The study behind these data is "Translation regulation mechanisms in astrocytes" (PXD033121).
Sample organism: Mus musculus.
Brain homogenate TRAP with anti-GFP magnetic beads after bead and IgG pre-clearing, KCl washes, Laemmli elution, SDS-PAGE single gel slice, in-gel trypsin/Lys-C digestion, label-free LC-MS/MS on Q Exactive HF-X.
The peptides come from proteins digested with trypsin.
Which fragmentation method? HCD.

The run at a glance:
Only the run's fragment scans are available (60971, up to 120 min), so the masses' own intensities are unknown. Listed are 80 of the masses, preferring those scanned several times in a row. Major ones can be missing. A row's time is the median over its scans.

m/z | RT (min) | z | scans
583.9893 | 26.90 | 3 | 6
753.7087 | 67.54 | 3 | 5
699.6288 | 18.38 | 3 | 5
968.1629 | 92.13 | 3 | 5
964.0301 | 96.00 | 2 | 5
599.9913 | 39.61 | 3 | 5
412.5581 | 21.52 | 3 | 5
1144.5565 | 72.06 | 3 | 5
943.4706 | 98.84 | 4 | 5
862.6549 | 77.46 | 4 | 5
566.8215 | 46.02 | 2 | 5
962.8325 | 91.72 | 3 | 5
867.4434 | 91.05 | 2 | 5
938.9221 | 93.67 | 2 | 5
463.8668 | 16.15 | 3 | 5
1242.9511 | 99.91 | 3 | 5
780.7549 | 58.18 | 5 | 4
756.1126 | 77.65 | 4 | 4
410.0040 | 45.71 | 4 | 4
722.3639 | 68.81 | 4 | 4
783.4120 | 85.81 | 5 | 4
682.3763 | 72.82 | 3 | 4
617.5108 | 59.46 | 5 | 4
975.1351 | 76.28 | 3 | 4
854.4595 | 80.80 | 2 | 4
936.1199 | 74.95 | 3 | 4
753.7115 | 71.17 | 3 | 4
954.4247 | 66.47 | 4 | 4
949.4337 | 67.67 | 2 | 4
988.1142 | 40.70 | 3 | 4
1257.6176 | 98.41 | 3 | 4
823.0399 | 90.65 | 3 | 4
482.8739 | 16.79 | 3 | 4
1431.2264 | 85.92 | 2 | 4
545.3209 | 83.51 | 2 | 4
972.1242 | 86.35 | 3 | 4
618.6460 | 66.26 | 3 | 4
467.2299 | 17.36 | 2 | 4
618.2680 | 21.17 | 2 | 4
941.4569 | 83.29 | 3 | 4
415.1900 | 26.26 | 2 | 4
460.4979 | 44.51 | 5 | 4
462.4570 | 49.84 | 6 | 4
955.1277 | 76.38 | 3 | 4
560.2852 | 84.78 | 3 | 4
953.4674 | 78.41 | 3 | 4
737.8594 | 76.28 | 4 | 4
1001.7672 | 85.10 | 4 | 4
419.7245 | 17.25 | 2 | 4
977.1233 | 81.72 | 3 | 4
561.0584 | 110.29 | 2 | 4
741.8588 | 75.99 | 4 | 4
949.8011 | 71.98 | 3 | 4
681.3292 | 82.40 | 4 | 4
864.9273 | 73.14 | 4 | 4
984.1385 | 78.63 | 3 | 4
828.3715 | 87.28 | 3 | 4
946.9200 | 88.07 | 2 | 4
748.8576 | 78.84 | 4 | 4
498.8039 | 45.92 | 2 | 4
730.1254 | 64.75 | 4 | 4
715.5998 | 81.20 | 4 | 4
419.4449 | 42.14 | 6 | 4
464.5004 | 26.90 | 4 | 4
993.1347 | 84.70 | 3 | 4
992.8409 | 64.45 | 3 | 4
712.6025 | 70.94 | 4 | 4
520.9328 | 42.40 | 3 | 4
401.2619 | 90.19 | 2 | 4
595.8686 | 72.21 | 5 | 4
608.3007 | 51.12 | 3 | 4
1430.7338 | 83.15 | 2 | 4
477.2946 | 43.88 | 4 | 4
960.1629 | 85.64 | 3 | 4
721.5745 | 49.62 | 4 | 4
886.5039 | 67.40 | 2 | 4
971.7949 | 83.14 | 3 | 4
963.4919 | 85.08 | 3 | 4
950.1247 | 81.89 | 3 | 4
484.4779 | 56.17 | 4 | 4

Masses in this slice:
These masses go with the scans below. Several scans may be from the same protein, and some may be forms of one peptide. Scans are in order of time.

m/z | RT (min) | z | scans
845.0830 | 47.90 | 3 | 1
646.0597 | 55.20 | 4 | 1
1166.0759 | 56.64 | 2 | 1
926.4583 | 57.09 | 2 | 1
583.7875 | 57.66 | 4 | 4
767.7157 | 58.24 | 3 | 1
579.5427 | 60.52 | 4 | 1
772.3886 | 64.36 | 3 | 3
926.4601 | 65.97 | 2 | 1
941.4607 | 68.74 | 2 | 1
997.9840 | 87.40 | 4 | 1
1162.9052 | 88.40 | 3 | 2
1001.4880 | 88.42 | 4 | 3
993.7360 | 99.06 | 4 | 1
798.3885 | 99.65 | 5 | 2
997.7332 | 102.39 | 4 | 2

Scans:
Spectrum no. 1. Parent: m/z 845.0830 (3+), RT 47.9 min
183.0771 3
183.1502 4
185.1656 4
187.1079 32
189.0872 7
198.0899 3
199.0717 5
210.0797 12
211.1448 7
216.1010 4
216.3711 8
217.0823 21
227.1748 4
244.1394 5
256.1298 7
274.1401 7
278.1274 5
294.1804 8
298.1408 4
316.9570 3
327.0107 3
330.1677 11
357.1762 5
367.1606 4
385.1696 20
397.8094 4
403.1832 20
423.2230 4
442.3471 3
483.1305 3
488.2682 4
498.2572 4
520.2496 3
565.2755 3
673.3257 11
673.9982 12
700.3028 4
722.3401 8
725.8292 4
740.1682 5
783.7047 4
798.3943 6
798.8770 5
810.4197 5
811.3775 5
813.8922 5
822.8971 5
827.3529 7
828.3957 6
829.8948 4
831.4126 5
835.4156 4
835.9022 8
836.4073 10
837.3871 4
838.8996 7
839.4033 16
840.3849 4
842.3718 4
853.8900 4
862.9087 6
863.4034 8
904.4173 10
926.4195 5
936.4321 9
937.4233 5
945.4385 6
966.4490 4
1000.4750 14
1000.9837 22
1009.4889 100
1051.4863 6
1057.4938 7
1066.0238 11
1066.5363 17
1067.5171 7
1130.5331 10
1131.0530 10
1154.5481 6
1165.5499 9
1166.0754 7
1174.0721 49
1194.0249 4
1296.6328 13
Assignments: 278.1274 y2+ +CR; 810.4197 y6+; 1296.6328 y10+; 838.8996 y13++ +HQD; 904.4173 y14++ +M; 1009.4889 y16++ +PI; 1066.0238 y17++ +L; 1130.5331 y18++ +E; 1174.0721 y19++ +S; 187.1079 b2+ +SV; 274.1401 b3+ +S; 403.1832 b4+ +E; 829.8948 y13-H2O++; 1000.4750 y16-H2O++; 1000.9837 y16-NH3++; 1165.5499 y19-NH3++; 256.1298 b3-H2O+; 385.1696 b4-H2O+; 498.2572 b5-H2O+; 853.8900 b15-NH3++; 839.4033 precursor-NH3+++; 183.1502 int. LP-CO; 189.0872 int. SE-CO; 199.0717 int. SE-H2O; 211.1448 int. LP; 217.0823 int. SE; 330.1677 int. SEL
Peptide: SVSELPIMHQDW(+15.99)LNGKEFKCR, probability 0.80; SVSELPIMH(+15.99)QDWLNGKEFKCR, probability 0.05

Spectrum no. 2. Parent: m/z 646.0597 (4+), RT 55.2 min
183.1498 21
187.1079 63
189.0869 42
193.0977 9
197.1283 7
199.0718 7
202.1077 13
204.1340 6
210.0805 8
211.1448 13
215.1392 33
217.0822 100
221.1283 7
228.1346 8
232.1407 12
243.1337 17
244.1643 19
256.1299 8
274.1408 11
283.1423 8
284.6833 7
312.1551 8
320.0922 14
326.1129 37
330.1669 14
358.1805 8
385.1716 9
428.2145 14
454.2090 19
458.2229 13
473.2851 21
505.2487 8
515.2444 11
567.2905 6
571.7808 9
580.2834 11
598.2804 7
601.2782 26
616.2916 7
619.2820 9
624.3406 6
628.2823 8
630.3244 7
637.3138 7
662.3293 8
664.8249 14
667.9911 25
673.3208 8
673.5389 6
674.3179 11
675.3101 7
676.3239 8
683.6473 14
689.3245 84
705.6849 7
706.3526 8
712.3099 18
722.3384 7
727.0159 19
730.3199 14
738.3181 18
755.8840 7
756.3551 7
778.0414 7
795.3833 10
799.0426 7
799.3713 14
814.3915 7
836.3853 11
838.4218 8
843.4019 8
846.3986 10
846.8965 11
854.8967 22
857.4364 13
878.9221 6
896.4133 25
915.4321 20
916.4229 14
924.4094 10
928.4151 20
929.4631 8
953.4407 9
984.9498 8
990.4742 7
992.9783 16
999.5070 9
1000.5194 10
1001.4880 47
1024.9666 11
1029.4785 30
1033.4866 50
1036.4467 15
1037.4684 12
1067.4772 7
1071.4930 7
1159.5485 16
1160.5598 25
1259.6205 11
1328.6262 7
Assignments: 326.1129 y2+ +C(+47.98)R; 454.2090 y3+ +K; 601.2782 y4+ +F; 730.3199 y5+ +E; 915.4321 y7+ +GK; 458.2229 y7++; 1029.4785 y8+ +N; 515.2444 y8++; 571.7808 y9++ +L; 1328.6262 y10+ +W; 664.8249 y10++; 722.3384 y11++ +D; 854.8967 y13++ +HQ; 928.4151 y14++ +M(+15.99); 619.2820 y14+++; 984.9498 y15++ +I; 1033.4866 y16++ +P; 689.3245 y16+++; 727.0159 y17+++ +L; 799.0426 y19+++ +SE; 187.1079 b2+ +SV; 274.1408 b3+ +S; 712.3099 y5-H2O+; 896.4133 y14-CH4SO++; 1001.4880 y16-CH4SO++; 1024.9666 y16-NH3++; 256.1299 b3-H2O+; 385.1716 b4-H2O+; 312.1551 int. SEL-H2O; 330.1669 int. SEL; 358.1805 int. PIM(+15.99); 799.3713 y19+++ isotope
Peptide: SVSELPIM(+15.99)HQDWLNGKEFKC(+47.98)R, probability 0.85

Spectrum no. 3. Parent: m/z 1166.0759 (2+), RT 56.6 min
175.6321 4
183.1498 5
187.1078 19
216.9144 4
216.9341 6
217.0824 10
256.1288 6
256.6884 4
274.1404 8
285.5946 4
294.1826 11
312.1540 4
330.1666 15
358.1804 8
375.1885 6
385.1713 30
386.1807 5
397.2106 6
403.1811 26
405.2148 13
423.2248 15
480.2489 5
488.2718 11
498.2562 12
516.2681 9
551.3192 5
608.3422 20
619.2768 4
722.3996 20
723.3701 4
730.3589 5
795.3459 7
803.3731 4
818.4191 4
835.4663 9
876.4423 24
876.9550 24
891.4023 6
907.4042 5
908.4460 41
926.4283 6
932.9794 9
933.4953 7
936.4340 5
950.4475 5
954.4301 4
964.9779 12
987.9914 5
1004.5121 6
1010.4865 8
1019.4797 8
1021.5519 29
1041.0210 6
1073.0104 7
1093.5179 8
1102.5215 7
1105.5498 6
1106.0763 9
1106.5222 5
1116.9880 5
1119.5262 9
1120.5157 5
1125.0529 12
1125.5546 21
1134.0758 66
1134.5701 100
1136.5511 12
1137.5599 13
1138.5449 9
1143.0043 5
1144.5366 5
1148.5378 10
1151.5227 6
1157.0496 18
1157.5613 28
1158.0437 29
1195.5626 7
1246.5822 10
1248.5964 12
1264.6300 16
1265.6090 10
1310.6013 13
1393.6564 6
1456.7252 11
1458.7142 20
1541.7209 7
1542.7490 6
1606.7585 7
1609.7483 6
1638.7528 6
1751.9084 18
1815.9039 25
Relative to scan 2, the neutral mass is about 250.07 Da lighter. The peaks in common include scan 2's b2+ and b3+. Moved by the same mass, divided by the ion's charge: scan 2's y14++ to 803.3731 (y12++ here), y16++ to 908.4460 (y14++ here).
Assignments: 294.1826 y2+ +FK; 423.2248 y3+ +E; 551.3192 y4+ +K; 608.3422 y5+ +G; 835.4663 y7+ +LN; 1021.5519 y8+ +W; 1136.5511 y9+ +D; 1264.6300 y10+ +Q; 1458.7142 y11+ +H(+57.02); 803.3731 y12++ +M(+15.99); 1815.9039 y14+ +PI; 908.4460 y14++; 964.9779 y15++ +L; 1073.0104 y17++ +SE; 187.1078 b2+ +SV; 274.1404 b3+ +S; 403.1811 b4+ +E; 516.2681 b5+ +L; 1195.5626 b10+; 1310.6013 b11+ +D; 1609.7483 b13+ +WL; 1019.4797 b17++; 405.2148 y3-H2O+; 1004.5121 y8-NH3+; 1119.5262 y9-NH3+; 876.4423 y14-CH4SO++; 1041.0210 y17-CH4SO++; 256.1288 b3-H2O+; 385.1713 b4-H2O+; 498.2562 b5-H2O+; 1010.4865 b17-H2O++; 375.1885 a4+; 488.2718 a5+; 1134.0758 precursor-CH4SO++; 1157.0496 precursor-H2O++; 1157.5613 precursor-NH3++; 217.0824 int. SE; 312.1540 int. SEL-H2O; 330.1666 int. SEL; 358.1804 int. PIM(+15.99); 795.3459 int. PIM(+15.99)H(+57.02)QD; 1134.5701 precursor-CH4SO++ isotope; 1137.5599 y9+ isotope
Peptide: SVSELPIM(+15.99)H(+57.02)QDWLNGKEFK, probability 0.60; SVSELPIM(+15.99)HQD(+57.02)WLNGKEFK, probability 0.15

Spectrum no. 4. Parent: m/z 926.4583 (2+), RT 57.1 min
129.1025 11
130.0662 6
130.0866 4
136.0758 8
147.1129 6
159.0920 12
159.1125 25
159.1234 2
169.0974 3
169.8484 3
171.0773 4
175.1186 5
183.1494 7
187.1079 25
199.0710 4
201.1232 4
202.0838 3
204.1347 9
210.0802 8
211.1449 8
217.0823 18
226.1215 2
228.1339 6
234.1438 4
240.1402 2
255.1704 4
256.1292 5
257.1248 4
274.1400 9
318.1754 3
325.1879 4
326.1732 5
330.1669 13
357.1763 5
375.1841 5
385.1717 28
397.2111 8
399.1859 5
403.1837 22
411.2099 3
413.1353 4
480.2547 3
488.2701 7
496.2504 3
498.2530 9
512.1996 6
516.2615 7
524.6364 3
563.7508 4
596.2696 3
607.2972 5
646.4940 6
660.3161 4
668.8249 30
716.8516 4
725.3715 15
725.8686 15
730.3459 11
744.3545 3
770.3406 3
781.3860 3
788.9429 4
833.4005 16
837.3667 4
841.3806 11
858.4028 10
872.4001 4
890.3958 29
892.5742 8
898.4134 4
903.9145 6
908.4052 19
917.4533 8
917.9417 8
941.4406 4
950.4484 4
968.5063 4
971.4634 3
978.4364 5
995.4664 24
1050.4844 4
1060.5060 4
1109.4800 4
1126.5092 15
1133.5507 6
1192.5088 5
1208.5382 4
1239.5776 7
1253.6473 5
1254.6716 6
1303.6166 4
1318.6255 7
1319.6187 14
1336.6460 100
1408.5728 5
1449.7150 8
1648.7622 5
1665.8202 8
Relative to scan 2, this peptide measures about 729.31 Da lighter. The peaks in common include scan 2's b2+ and b3+. Moved by the same mass, divided by the ion's charge: scan 2's y14++ to 563.7508 (y9++ here), y16++ to 668.8249 (y11++ here).
Assignments: 147.1129 y1+ +K; 204.1347 y2+ +G; 318.1754 y3+ +N; 730.3459 y6+ +D(-18.01)W(+15.99)L; 858.4028 y7+ +Q; 995.4664 y8+ +H; 1126.5092 y9+ +M; 563.7508 y9++; 1239.5776 y10+ +I; 1336.6460 y11+ +P; 668.8249 y11++; 1449.7150 y12+ +L; 725.3715 y12++; 1665.8202 y14+ +SE; 833.4005 y14++; 187.1079 b2+ +SV; 274.1400 b3+ +S; 403.1837 b4+ +E; 516.2615 b5+ +L; 1648.7622 b14+; 129.1025 y1-H2O+; 130.0866 y1-NH3+; 841.3806 y7-NH3+; 978.4364 y8-NH3+; 1109.4800 y9-NH3+; 1318.6255 y11-H2O+; 1319.6187 y11-NH3+; 660.3161 y11-NH3++; 716.8516 y12-NH3++; 781.3860 y13-NH3++; 169.0974 b2-H2O+; 256.1292 b3-H2O+; 385.1717 b4-H2O+; 498.2530 b5-H2O+; 159.1125 a2+; 375.1841 a4+; 488.2701 a5+; 917.4533 precursor-H2O++; 917.9417 precursor-NH3++; 183.1494 int. LP-CO; 199.0710 int. SE-H2O; 211.1449 int. LP; 217.0823 int. SE; 228.1339 int. LN; 330.1669 int. SEL; 607.2972 int. PIMHQ; 159.0920 Imm-W; 725.8686 y12++ isotope
Peptide: SVSELPIMHQD(-18.01)W(+15.99)LNGK, probability 0.90

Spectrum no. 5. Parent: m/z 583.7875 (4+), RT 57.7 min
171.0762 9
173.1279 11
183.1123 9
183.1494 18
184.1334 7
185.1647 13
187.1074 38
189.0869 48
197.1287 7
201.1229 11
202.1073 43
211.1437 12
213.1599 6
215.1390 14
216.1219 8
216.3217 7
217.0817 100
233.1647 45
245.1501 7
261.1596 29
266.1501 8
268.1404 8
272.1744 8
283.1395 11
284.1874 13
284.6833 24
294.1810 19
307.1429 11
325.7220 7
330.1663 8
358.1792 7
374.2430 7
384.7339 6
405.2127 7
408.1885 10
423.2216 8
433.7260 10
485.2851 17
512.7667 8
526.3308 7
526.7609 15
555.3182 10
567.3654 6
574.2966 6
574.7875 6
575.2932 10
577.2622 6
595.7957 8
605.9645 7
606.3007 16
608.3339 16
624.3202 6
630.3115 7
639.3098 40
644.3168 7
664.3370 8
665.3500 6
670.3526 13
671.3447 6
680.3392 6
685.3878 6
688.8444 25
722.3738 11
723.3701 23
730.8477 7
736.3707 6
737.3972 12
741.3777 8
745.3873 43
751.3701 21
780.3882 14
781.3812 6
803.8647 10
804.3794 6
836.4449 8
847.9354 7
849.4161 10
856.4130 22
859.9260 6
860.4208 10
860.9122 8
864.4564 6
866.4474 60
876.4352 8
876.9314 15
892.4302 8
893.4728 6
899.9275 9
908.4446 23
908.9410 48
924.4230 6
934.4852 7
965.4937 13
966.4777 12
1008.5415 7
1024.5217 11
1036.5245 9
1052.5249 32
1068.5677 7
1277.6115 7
Assignments: 294.1810 y2+ +FK; 423.2216 y3+ +E; 780.3882 y6+ +NGK(+58.01); 893.4728 y7+ +L; 803.8647 y12++; 860.4208 y13++ +I; 908.9410 y14++ +P; 606.3007 y14+++; 965.4937 y15++ +L; 187.1074 b2+ +SV; 405.2127 y3-H2O+; 876.4352 y7-NH3+; 899.9275 y14-H2O++
Peptide: SVSELPIM(+15.99)HQDWLNGK(+58.01)EFK, probability 0.25

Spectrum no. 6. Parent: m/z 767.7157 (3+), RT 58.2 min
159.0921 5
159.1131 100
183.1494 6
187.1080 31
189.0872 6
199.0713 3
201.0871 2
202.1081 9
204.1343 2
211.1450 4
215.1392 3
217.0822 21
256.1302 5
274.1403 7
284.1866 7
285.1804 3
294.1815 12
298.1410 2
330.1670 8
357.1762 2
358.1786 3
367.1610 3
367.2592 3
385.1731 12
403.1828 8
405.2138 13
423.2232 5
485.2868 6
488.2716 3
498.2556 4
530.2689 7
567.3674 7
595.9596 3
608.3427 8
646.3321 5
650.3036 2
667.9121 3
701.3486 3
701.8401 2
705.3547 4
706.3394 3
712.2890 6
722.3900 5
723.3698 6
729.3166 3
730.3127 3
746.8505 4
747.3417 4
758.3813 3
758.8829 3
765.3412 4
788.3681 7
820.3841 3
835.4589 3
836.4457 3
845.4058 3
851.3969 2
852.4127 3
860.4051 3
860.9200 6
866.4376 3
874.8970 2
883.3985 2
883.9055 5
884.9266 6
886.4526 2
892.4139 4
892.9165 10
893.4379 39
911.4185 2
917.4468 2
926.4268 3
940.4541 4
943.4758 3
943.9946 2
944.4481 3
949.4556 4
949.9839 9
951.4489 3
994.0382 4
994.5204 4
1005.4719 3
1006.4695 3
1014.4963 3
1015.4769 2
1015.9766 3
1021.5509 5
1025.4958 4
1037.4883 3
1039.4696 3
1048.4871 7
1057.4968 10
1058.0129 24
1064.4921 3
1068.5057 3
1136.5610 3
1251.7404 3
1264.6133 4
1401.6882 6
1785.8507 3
Assignments: none
Peptide: not identified

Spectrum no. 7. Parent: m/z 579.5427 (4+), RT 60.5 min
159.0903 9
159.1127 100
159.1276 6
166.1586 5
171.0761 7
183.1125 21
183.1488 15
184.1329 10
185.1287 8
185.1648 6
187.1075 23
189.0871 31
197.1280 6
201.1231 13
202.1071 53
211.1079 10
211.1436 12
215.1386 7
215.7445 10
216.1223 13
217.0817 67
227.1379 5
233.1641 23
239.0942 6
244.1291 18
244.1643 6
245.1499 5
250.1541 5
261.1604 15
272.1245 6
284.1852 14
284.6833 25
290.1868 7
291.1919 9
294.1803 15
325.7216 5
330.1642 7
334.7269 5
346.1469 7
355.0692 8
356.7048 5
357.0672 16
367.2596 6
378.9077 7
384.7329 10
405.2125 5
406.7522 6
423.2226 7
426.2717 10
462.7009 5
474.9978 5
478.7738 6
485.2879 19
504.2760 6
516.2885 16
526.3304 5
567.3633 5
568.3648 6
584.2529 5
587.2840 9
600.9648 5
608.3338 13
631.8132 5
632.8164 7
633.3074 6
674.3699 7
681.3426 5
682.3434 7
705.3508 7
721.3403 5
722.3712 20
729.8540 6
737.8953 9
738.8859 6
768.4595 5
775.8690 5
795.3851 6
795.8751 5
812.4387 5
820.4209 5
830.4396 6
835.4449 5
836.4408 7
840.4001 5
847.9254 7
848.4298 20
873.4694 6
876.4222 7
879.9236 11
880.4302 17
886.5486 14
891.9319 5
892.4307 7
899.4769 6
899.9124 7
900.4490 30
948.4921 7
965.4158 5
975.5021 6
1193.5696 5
Against scan 2, this peptide measures about 266.07 Da lighter. Shared peaks include scan 2's b2+. Shifted by that mass, divided by the ion's charge: scan 2's y14++ to 795.3851 (y12++ here), y16++ to 900.4490 (y14++ here).
Assignments: 294.1803 y2+ +FK; 423.2226 y3+ +E; 608.3338 y5+ +GK; 722.3712 y6+ +N; 632.8164 y10++; 729.8540 y11++ +H(+57.02); 795.3851 y12++ +M; 900.4490 y14++ +PI; 681.3426 y16+++ +EL; 187.1075 b2+ +SV; 405.2125 y3-H2O+; 705.3508 y6-NH3+; 721.3403 y11-NH3++; 891.9319 y14-NH3++; 159.1127 a2+; 330.1642 int. SEL; 159.0903 Imm-W; 892.4307 y14-NH3++ isotope
Peptide: SVSELPIMH(+57.02)QDWLNGKEFK, probability 0.50; SVSELPIMHQD(+57.02)WLNGKEFK, probability 0.15; SVSELPIM(+57.02)HQDWLNGKEFK, probability 0.05

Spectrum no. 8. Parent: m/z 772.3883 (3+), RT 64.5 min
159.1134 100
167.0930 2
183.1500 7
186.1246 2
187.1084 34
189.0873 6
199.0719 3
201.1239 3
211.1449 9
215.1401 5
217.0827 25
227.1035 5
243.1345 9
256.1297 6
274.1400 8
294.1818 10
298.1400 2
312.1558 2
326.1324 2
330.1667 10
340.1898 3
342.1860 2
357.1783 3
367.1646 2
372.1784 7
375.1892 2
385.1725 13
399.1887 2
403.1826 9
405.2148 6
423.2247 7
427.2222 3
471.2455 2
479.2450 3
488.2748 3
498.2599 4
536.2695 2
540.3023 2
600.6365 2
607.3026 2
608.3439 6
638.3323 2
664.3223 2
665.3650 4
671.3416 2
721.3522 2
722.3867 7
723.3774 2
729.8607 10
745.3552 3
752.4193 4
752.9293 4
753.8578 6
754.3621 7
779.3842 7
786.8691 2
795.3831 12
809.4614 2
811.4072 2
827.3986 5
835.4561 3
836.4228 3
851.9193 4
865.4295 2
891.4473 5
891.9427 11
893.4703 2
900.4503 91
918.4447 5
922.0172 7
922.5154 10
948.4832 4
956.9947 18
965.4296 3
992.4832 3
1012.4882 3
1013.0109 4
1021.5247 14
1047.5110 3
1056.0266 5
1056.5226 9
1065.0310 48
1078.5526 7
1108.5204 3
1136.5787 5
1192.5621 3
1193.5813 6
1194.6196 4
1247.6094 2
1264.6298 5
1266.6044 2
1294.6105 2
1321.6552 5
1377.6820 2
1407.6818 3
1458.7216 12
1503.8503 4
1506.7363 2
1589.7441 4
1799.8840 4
Against scan 2, this peptide measures about 266.07 Da lighter. Shared peaks include scan 2's b2+ and b3+. Moved by the same mass, divided by the ion's charge: scan 2's y14++ to 795.3831 (y12++ here), y15++ to 851.9193 (y13++ here), y16++ to 900.4503 (y14++ here).
Assignments: 294.1818 y2+ +FK; 423.2247 y3+ +E; 608.3439 y5+ +GK; 722.3867 y6+ +N; 835.4561 y7+ +L; 1136.5787 y9+ +DW; 1264.6298 y10+ +Q; 1458.7216 y11+ +H(+57.02); 729.8607 y11++; 1589.7441 y12+ +M; 795.3831 y12++; 851.9193 y13++ +I; 1799.8840 y14+ +P; 900.4503 y14++; 956.9947 y15++ +L; 1021.5247 y16++ +E; 1065.0310 y17++ +S; 187.1084 b2+ +SV; 274.1400 b3+ +S; 403.1826 b4+ +E; 1294.6105 b11+; 405.2148 y3-H2O+; 1247.6094 y10-NH3+; 721.3522 y11-NH3++; 786.8691 y12-NH3++; 891.4473 y14-H2O++; 891.9427 y14-NH3++; 948.4832 y15-NH3++; 1013.0109 y16-NH3++; 1056.0266 y17-H2O++; 1056.5226 y17-NH3++; 256.1297 b3-H2O+; 385.1725 b4-H2O+; 498.2599 b5-H2O+; 159.1134 a2+; 375.1892 a4+; 183.1500 int. LP-CO; 186.1246 int. GK; 189.0873 int. SE-CO; 199.0719 int. SE-H2O; 211.1449 int. LP; 215.1401 int. EL-CO; 217.0827 int. SE; 243.1345 int. EL; 312.1558 int. SEL-H2O; 330.1667 int. SEL; 340.1898 int. ELP; 342.1860 int. PIM; 427.2222 int. SELP; 536.2695 int. PIMH(+57.02); 664.3223 int. PIMH(+57.02)Q
Peptide: SVSELPIMH(+57.02)QDWLNGKEFK, probability 0.70; SVSELPIMHQD(+57.02)WLNGKEFK, probability 0.05

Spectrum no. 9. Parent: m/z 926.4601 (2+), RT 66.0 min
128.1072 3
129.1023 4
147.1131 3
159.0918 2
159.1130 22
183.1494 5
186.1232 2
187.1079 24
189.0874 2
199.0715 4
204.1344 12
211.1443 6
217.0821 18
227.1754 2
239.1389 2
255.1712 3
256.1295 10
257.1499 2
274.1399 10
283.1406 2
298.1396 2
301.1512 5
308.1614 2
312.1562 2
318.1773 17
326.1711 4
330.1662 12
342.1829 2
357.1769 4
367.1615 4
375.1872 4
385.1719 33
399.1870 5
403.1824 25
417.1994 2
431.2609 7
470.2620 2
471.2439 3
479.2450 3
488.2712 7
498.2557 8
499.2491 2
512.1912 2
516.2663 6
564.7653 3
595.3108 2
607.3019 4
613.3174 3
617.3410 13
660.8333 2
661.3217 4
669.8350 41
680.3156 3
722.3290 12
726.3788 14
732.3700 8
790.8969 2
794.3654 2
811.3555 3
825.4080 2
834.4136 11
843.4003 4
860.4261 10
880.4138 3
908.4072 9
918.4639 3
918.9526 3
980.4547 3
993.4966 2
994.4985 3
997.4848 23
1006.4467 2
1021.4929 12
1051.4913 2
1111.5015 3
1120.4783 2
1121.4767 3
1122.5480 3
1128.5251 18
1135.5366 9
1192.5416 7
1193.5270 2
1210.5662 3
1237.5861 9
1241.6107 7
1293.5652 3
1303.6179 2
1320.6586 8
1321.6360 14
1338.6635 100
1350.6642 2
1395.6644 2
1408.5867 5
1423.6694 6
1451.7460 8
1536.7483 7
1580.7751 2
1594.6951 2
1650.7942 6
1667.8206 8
Assignments: none
Peptide: none found

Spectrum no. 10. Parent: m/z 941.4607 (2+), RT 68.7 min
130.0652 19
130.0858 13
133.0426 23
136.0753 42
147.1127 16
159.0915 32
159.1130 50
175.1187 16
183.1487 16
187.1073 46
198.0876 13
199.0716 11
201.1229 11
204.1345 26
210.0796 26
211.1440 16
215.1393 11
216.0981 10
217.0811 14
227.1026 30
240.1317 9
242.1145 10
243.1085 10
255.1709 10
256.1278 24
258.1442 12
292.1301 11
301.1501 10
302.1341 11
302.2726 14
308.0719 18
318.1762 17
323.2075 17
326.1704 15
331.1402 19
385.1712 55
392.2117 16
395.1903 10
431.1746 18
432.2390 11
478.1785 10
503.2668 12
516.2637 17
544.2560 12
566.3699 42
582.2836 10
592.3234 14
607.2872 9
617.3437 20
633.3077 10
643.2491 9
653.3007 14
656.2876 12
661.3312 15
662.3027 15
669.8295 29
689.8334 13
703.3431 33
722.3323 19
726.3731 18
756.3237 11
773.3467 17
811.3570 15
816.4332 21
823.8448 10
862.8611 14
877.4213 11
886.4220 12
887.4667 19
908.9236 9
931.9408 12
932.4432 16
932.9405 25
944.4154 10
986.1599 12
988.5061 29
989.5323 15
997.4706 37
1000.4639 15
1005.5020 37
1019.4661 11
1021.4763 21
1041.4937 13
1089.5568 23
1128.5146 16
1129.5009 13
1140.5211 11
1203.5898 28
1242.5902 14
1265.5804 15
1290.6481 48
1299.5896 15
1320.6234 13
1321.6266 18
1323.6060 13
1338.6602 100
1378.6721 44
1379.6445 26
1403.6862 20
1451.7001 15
Relative to scan 4, this peptide measures about 30.00 Da heavier. The peaks in common include scan 4's b2+, y1+, y2+ and y3+.
Assignments: 147.1127 y1+ +K; 204.1345 y2+ +G; 318.1762 y3+ +N; 617.3437 y5+ +WL; 997.4706 y8+ +HQD; 1128.5146 y9+ +M; 1338.6602 y11+ +PI; 669.8295 y11++; 726.3731 y12++ +L; 187.1073 b2+ +SV; 302.1341 b3+ +S(+27.99); 431.1746 b4+ +E; 544.2560 b5+ +L; 1265.5804 b11+; 130.0858 y1-NH3+; 301.1501 y3-NH3+; 1321.6266 y11-NH3+; 661.3312 y11-NH3++; 159.1130 a2+; 516.2637 a5+; 932.4432 precursor-H2O++; 932.9405 precursor-NH3++; 722.3323 int. PIMHQD; 159.0915 Imm-W
Peptide: SVS(+27.99)ELPIMHQDWLNGK, probability 0.60; (+27.99)-SVSELPIMHQDWLNGK, probability 0.25

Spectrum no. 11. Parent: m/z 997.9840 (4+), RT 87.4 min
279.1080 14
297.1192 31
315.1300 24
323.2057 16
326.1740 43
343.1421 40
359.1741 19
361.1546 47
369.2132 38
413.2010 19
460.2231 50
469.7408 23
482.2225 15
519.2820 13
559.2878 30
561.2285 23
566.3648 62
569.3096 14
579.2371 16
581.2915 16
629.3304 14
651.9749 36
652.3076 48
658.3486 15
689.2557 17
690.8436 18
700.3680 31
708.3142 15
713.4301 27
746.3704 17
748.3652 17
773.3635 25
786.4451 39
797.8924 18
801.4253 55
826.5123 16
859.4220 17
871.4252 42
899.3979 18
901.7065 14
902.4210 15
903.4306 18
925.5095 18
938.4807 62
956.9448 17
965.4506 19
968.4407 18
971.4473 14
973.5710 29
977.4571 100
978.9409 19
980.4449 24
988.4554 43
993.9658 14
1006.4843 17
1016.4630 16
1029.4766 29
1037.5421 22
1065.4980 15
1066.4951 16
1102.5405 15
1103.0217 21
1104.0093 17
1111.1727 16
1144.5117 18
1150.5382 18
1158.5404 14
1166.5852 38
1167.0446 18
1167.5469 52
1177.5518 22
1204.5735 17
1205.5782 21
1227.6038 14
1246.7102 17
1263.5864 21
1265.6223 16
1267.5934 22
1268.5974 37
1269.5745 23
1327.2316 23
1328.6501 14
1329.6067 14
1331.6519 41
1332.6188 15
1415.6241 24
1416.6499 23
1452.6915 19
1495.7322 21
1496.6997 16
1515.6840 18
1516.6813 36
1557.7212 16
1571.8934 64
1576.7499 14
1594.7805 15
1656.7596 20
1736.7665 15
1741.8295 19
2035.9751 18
Assignments: none
Peptide: not identified

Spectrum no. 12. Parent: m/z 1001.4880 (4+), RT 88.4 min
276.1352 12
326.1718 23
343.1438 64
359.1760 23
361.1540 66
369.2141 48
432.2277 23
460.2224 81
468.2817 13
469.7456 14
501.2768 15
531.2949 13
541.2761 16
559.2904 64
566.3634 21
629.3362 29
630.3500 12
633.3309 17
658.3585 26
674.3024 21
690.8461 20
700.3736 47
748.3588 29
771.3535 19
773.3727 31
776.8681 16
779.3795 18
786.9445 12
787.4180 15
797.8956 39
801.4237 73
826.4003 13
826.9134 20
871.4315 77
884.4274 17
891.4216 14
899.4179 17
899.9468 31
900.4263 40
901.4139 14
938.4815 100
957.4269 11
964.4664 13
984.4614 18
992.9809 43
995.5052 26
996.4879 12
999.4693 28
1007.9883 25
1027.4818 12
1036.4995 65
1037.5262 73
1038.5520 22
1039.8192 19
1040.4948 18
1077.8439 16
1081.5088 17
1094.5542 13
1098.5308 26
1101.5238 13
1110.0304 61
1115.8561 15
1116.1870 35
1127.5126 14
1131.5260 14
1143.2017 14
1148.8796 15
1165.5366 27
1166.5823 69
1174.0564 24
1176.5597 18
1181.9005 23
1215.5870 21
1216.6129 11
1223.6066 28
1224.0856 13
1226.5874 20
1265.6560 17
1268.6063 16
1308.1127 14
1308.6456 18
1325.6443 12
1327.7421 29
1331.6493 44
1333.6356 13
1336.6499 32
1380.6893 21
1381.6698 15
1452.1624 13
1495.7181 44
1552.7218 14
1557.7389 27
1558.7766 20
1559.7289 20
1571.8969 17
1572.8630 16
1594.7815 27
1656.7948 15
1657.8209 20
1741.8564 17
Assignments: none
Peptide: unknown

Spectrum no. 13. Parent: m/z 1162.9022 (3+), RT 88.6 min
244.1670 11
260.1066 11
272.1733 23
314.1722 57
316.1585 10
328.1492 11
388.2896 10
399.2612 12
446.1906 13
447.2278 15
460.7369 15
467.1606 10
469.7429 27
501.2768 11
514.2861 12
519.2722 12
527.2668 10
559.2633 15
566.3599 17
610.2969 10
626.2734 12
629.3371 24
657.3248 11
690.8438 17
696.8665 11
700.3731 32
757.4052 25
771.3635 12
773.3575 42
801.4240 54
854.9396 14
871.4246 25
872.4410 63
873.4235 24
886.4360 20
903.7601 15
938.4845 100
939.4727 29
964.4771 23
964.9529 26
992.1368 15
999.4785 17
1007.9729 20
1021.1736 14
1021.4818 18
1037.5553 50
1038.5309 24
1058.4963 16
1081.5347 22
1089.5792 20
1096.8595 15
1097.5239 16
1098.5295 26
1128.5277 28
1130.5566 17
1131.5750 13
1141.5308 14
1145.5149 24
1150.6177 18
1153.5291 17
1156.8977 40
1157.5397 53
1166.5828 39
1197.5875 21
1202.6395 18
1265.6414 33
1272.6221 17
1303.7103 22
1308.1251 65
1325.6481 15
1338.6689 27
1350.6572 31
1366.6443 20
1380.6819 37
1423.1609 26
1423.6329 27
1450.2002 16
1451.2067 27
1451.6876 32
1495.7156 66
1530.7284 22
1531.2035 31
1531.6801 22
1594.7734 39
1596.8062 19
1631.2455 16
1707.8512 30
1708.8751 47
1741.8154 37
Assignments: 272.1733 y2+ +PR; 501.2768 y4+ +TQ; 629.3371 y5+ +Q; 700.3731 y6+ +A; 801.4240 y7+ +T; 938.4845 y8+ +H; 469.7429 y8++; 1037.5553 y9+ +V; 519.2722 y9++; 1166.5828 y10+ +E; 1265.6414 y11+ +V; 1380.6819 y12+ +D; 690.8438 y12++; 1495.7156 y13+ +D; 1594.7734 y14+ +V; 871.4246 y15++ +F; 964.4771 y16++ +W; 1007.9729 y17++ +S; 1081.5347 y18++ +F; 1308.1251 y22++; 1423.1609 y24++ +DD; 1530.7284 y26++ +SK; 314.1722 b3+ +VVD; 514.2861 b5+ +IS; 757.4052 b7+ +KD; 872.4410 b8+ +D; 1098.5295 b10+ +PE; 1197.5875 b11+ +V; 1325.6481 b12+ +Q; 873.4235 b15++ +FSW; 460.7369 y8-H2O++; 999.4785 y17-NH3++; 771.3635 b14-H2O++; 1156.8977 precursor-H2O+++; 446.1906 int. SKDD
Peptide: VVDISKDDPEVQFSWFVDDVEVHTAQTQPR, probability 0.99

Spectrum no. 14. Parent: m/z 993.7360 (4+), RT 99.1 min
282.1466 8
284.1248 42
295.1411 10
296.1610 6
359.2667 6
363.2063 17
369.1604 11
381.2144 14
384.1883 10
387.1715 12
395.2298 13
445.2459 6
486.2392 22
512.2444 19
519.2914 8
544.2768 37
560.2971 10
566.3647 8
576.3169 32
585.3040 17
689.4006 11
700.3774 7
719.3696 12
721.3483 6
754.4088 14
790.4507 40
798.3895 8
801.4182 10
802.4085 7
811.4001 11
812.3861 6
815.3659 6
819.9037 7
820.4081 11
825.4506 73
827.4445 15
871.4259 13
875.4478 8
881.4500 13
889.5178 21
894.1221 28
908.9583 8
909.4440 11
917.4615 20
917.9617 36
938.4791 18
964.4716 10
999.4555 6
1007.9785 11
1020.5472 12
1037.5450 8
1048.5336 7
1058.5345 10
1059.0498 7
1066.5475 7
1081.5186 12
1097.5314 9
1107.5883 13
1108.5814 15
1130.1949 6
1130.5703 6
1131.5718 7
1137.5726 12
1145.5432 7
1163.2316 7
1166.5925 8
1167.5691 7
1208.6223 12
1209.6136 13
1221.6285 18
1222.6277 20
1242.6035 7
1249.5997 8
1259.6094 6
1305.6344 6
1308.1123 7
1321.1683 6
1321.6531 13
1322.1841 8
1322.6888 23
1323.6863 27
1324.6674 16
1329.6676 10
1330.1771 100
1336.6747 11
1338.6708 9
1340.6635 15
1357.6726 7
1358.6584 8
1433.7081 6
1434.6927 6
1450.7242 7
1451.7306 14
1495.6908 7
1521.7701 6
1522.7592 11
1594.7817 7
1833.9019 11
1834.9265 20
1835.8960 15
Against scan 13, this peptide measures about 485.23 Da heavier. Recurring here: scan 13's y10+, y13+, y14+, y15++, y16++, y17++, y18++ and y22++. Moved by the same mass: that scan's b8+ to 1357.6726 (b12+ here).
Assignments: 700.3774 y6+; 801.4182 y7+ +T; 938.4791 y8+ +H; 1037.5450 y9+ +V; 1166.5925 y10+ +E; 1495.6908 y13+ +DDV; 1594.7817 y14+ +V; 871.4259 y15++ +F; 964.4716 y16++ +W; 1007.9785 y17++ +S; 1081.5186 y18++ +F; 721.3483 y18+++; 1145.5432 y19++ +Q; 1259.6094 y21++ +EV; 1308.1123 y22++ +P; 387.1715 b3+ +(+26.02)-VTC(+57.02); 486.2392 b4+ +V; 585.3040 b5+ +V; 1357.6726 b12+; 999.4555 y17-NH3++; 369.1604 b3-H2O+; 1340.6635 b12-NH3+; 1329.6676 a12+
Peptide: (+26.02)-VTC(+57.02)VVVDISKDDPEVQFSWFVDDVEVHTAQTQPR, probability 0.80

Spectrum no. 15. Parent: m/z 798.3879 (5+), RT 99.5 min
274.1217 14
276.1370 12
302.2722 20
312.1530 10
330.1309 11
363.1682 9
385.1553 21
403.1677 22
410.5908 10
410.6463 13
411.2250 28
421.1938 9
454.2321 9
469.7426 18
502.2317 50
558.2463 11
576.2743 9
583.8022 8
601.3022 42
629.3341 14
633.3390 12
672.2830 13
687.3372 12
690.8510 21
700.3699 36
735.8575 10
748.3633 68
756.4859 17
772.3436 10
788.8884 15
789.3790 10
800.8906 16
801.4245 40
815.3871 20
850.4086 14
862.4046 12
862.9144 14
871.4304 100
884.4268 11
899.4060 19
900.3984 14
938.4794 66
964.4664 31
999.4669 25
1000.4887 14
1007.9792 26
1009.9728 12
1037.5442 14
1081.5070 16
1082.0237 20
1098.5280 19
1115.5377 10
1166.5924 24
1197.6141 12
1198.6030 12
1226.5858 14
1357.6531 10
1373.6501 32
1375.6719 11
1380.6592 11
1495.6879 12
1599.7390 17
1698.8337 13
Relative to scan 13, this peptide measures about 501.22 Da heavier. The peaks in common include that scan's y9+, y10+, y12+, y12++, y13+, y15++, y16++ and y17++. Moved by the same mass: scan 13's b3+ to 815.3871 (b7+ here), b8+ to 1373.6501 (b12+ here), b10+ to 1599.7390 (b14+ here), b11+ to 1698.8337 (b15+ here).
Assignments: 629.3341 y5+; 801.4245 y7+ +TA; 938.4794 y8+ +H; 469.7426 y8++; 1037.5442 y9+ +V; 1166.5924 y10+ +E; 583.8022 y10++; 633.3390 y11++ +V; 1380.6592 y12+ +D; 690.8510 y12++; 1495.6879 y13+ +D; 748.3633 y13++; 871.4304 y15++ +FV; 964.4664 y16++ +W; 1007.9792 y17++ +S; 1081.5070 y18++ +F; 403.1677 b3+ +(+42.01)-VTC(+57.02); 502.2317 b4+ +V; 601.3022 b5+ +V; 700.3699 b6+ +V; 815.3871 b7+ +D; 1373.6501 b12+; 687.3372 b12++; 735.8575 b13++ +P; 1599.7390 b14+ +E; 1698.8337 b15+ +V; 788.8884 y14-H2O++; 789.3790 y14-NH3++; 862.9144 y15-NH3++; 999.4669 y17-NH3++; 385.1553 b3-H2O+; 1115.5377 b19-NH3++; 330.1309 int. VDD; 363.1682 int. QFS; 454.2321 int. PEVQ
Peptide: (+42.01)-VTC(+57.02)VVVDISKDDPEVQFSWFVDDVEVHTAQTQPR, probability 0.90

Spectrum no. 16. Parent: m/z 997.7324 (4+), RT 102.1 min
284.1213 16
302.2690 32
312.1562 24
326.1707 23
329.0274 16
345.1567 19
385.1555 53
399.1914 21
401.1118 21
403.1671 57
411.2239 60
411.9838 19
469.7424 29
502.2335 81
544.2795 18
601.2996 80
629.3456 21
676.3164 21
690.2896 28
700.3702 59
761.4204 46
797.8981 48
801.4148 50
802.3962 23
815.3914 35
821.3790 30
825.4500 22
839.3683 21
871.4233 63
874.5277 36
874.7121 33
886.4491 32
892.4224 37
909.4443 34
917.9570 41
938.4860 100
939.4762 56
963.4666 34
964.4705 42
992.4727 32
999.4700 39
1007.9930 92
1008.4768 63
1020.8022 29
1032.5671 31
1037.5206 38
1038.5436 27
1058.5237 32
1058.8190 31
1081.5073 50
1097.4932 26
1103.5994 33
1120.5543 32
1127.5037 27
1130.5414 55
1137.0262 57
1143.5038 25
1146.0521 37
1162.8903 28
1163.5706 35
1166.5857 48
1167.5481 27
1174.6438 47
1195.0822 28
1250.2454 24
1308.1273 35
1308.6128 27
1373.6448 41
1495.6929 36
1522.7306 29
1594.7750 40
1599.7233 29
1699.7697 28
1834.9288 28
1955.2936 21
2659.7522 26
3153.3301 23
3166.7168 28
Same neutral mass as scan 15, at another charge, but 3 min later. Shared peaks include that scan's y8+, y8++, y10+, y13+, y15++, y16++, y17++ and y18++.
Assignments: 629.3456 y5+; 801.4148 y7+ +TA; 938.4860 y8+ +H; 469.7424 y8++; 1166.5857 y10+ +EV; 1495.6929 y13+ +DDV; 1594.7750 y14+ +V; 797.8981 y14++; 871.4233 y15++ +F; 964.4705 y16++ +W; 1007.9930 y17++ +S; 1081.5073 y18++ +F; 1195.0822 y20++ +VQ; 1308.1273 y22++ +PE; 1020.8022 y26+++; 1058.5237 y27+++ +I; 1162.8903 y30+++ +VVD; 403.1671 b3+ +(+42.01)-VTC(+57.02); 502.2335 b4+ +V; 601.2996 b5+ +V; 700.3702 b6+ +V; 815.3914 b7+ +D; 1373.6448 b12+; 999.4700 y17-NH3++; 1137.0262 y19-NH3++; 385.1555 b3-H2O+; 326.1707 int. PEV
Peptide: (+42.01)-VTC(+57.02)VVVDISKDDPEVQFSWFVDDVEVHTAQTQPR, probability 0.80

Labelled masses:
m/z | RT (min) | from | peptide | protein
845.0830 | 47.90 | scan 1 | SVSELPIMHQDW(+15.99)LNGKEFKCR (site uncertain) | Ighg1
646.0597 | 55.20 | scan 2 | SVSELPIM(+15.99)HQDWLNGKEFKC(+47.98)R | Ighg1
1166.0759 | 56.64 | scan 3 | SVSELPIM(+15.99)H(+57.02)QDWLNGKEFK (uncertain) | Ighg1, if the peptide is right
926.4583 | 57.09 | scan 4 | SVSELPIMHQD(-18.01)W(+15.99)LNGK | Ighg1
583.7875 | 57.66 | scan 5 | SVSELPIM(+15.99)HQDWLNGK(+58.01)EFK (only a guess) | Ighg1, if the peptide is right
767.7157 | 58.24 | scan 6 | unlabelled | -
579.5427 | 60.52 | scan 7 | SVSELPIMH(+57.02)QDWLNGKEFK (uncertain) | Ighg1, if the peptide is right
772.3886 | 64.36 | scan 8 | SVSELPIMH(+57.02)QDWLNGKEFK (uncertain) | Ighg1, if the peptide is right
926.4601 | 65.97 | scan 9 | unlabelled | -
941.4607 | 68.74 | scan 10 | SVS(+27.99)ELPIMHQDWLNGK (site uncertain) | Ighg1
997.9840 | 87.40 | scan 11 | unlabelled | -
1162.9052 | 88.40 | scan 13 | VVDISKDDPEVQFSWFVDDVEVHTAQTQPR | Ighg1
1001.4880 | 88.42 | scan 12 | unlabelled | -
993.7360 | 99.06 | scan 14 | (+26.02)-VTC(+57.02)VVVDISKDDPEVQFSWFVDDVEVHTAQTQPR (uncertain) | Ighg1, if the peptide is right
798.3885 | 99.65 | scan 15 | (+42.01)-VTC(+57.02)VVVDISKDDPEVQFSWFVDDVEVHTAQTQPR | Ighg1
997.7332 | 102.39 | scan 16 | (+42.01)-VTC(+57.02)VVVDISKDDPEVQFSWFVDDVEVHTAQTQPR (uncertain) | Ighg1, if the peptide is right

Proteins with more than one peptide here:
- Scans 1, 2, 4, 10, 13 and 15: 4 peptides of Ig gamma-1 chain C region secreted form (Ighg1, P01868). These scans cover residues 136-169 and 179-199 of its 324 residues. Scans 3, 5, 7, 8, 14 and 16 may belong here too.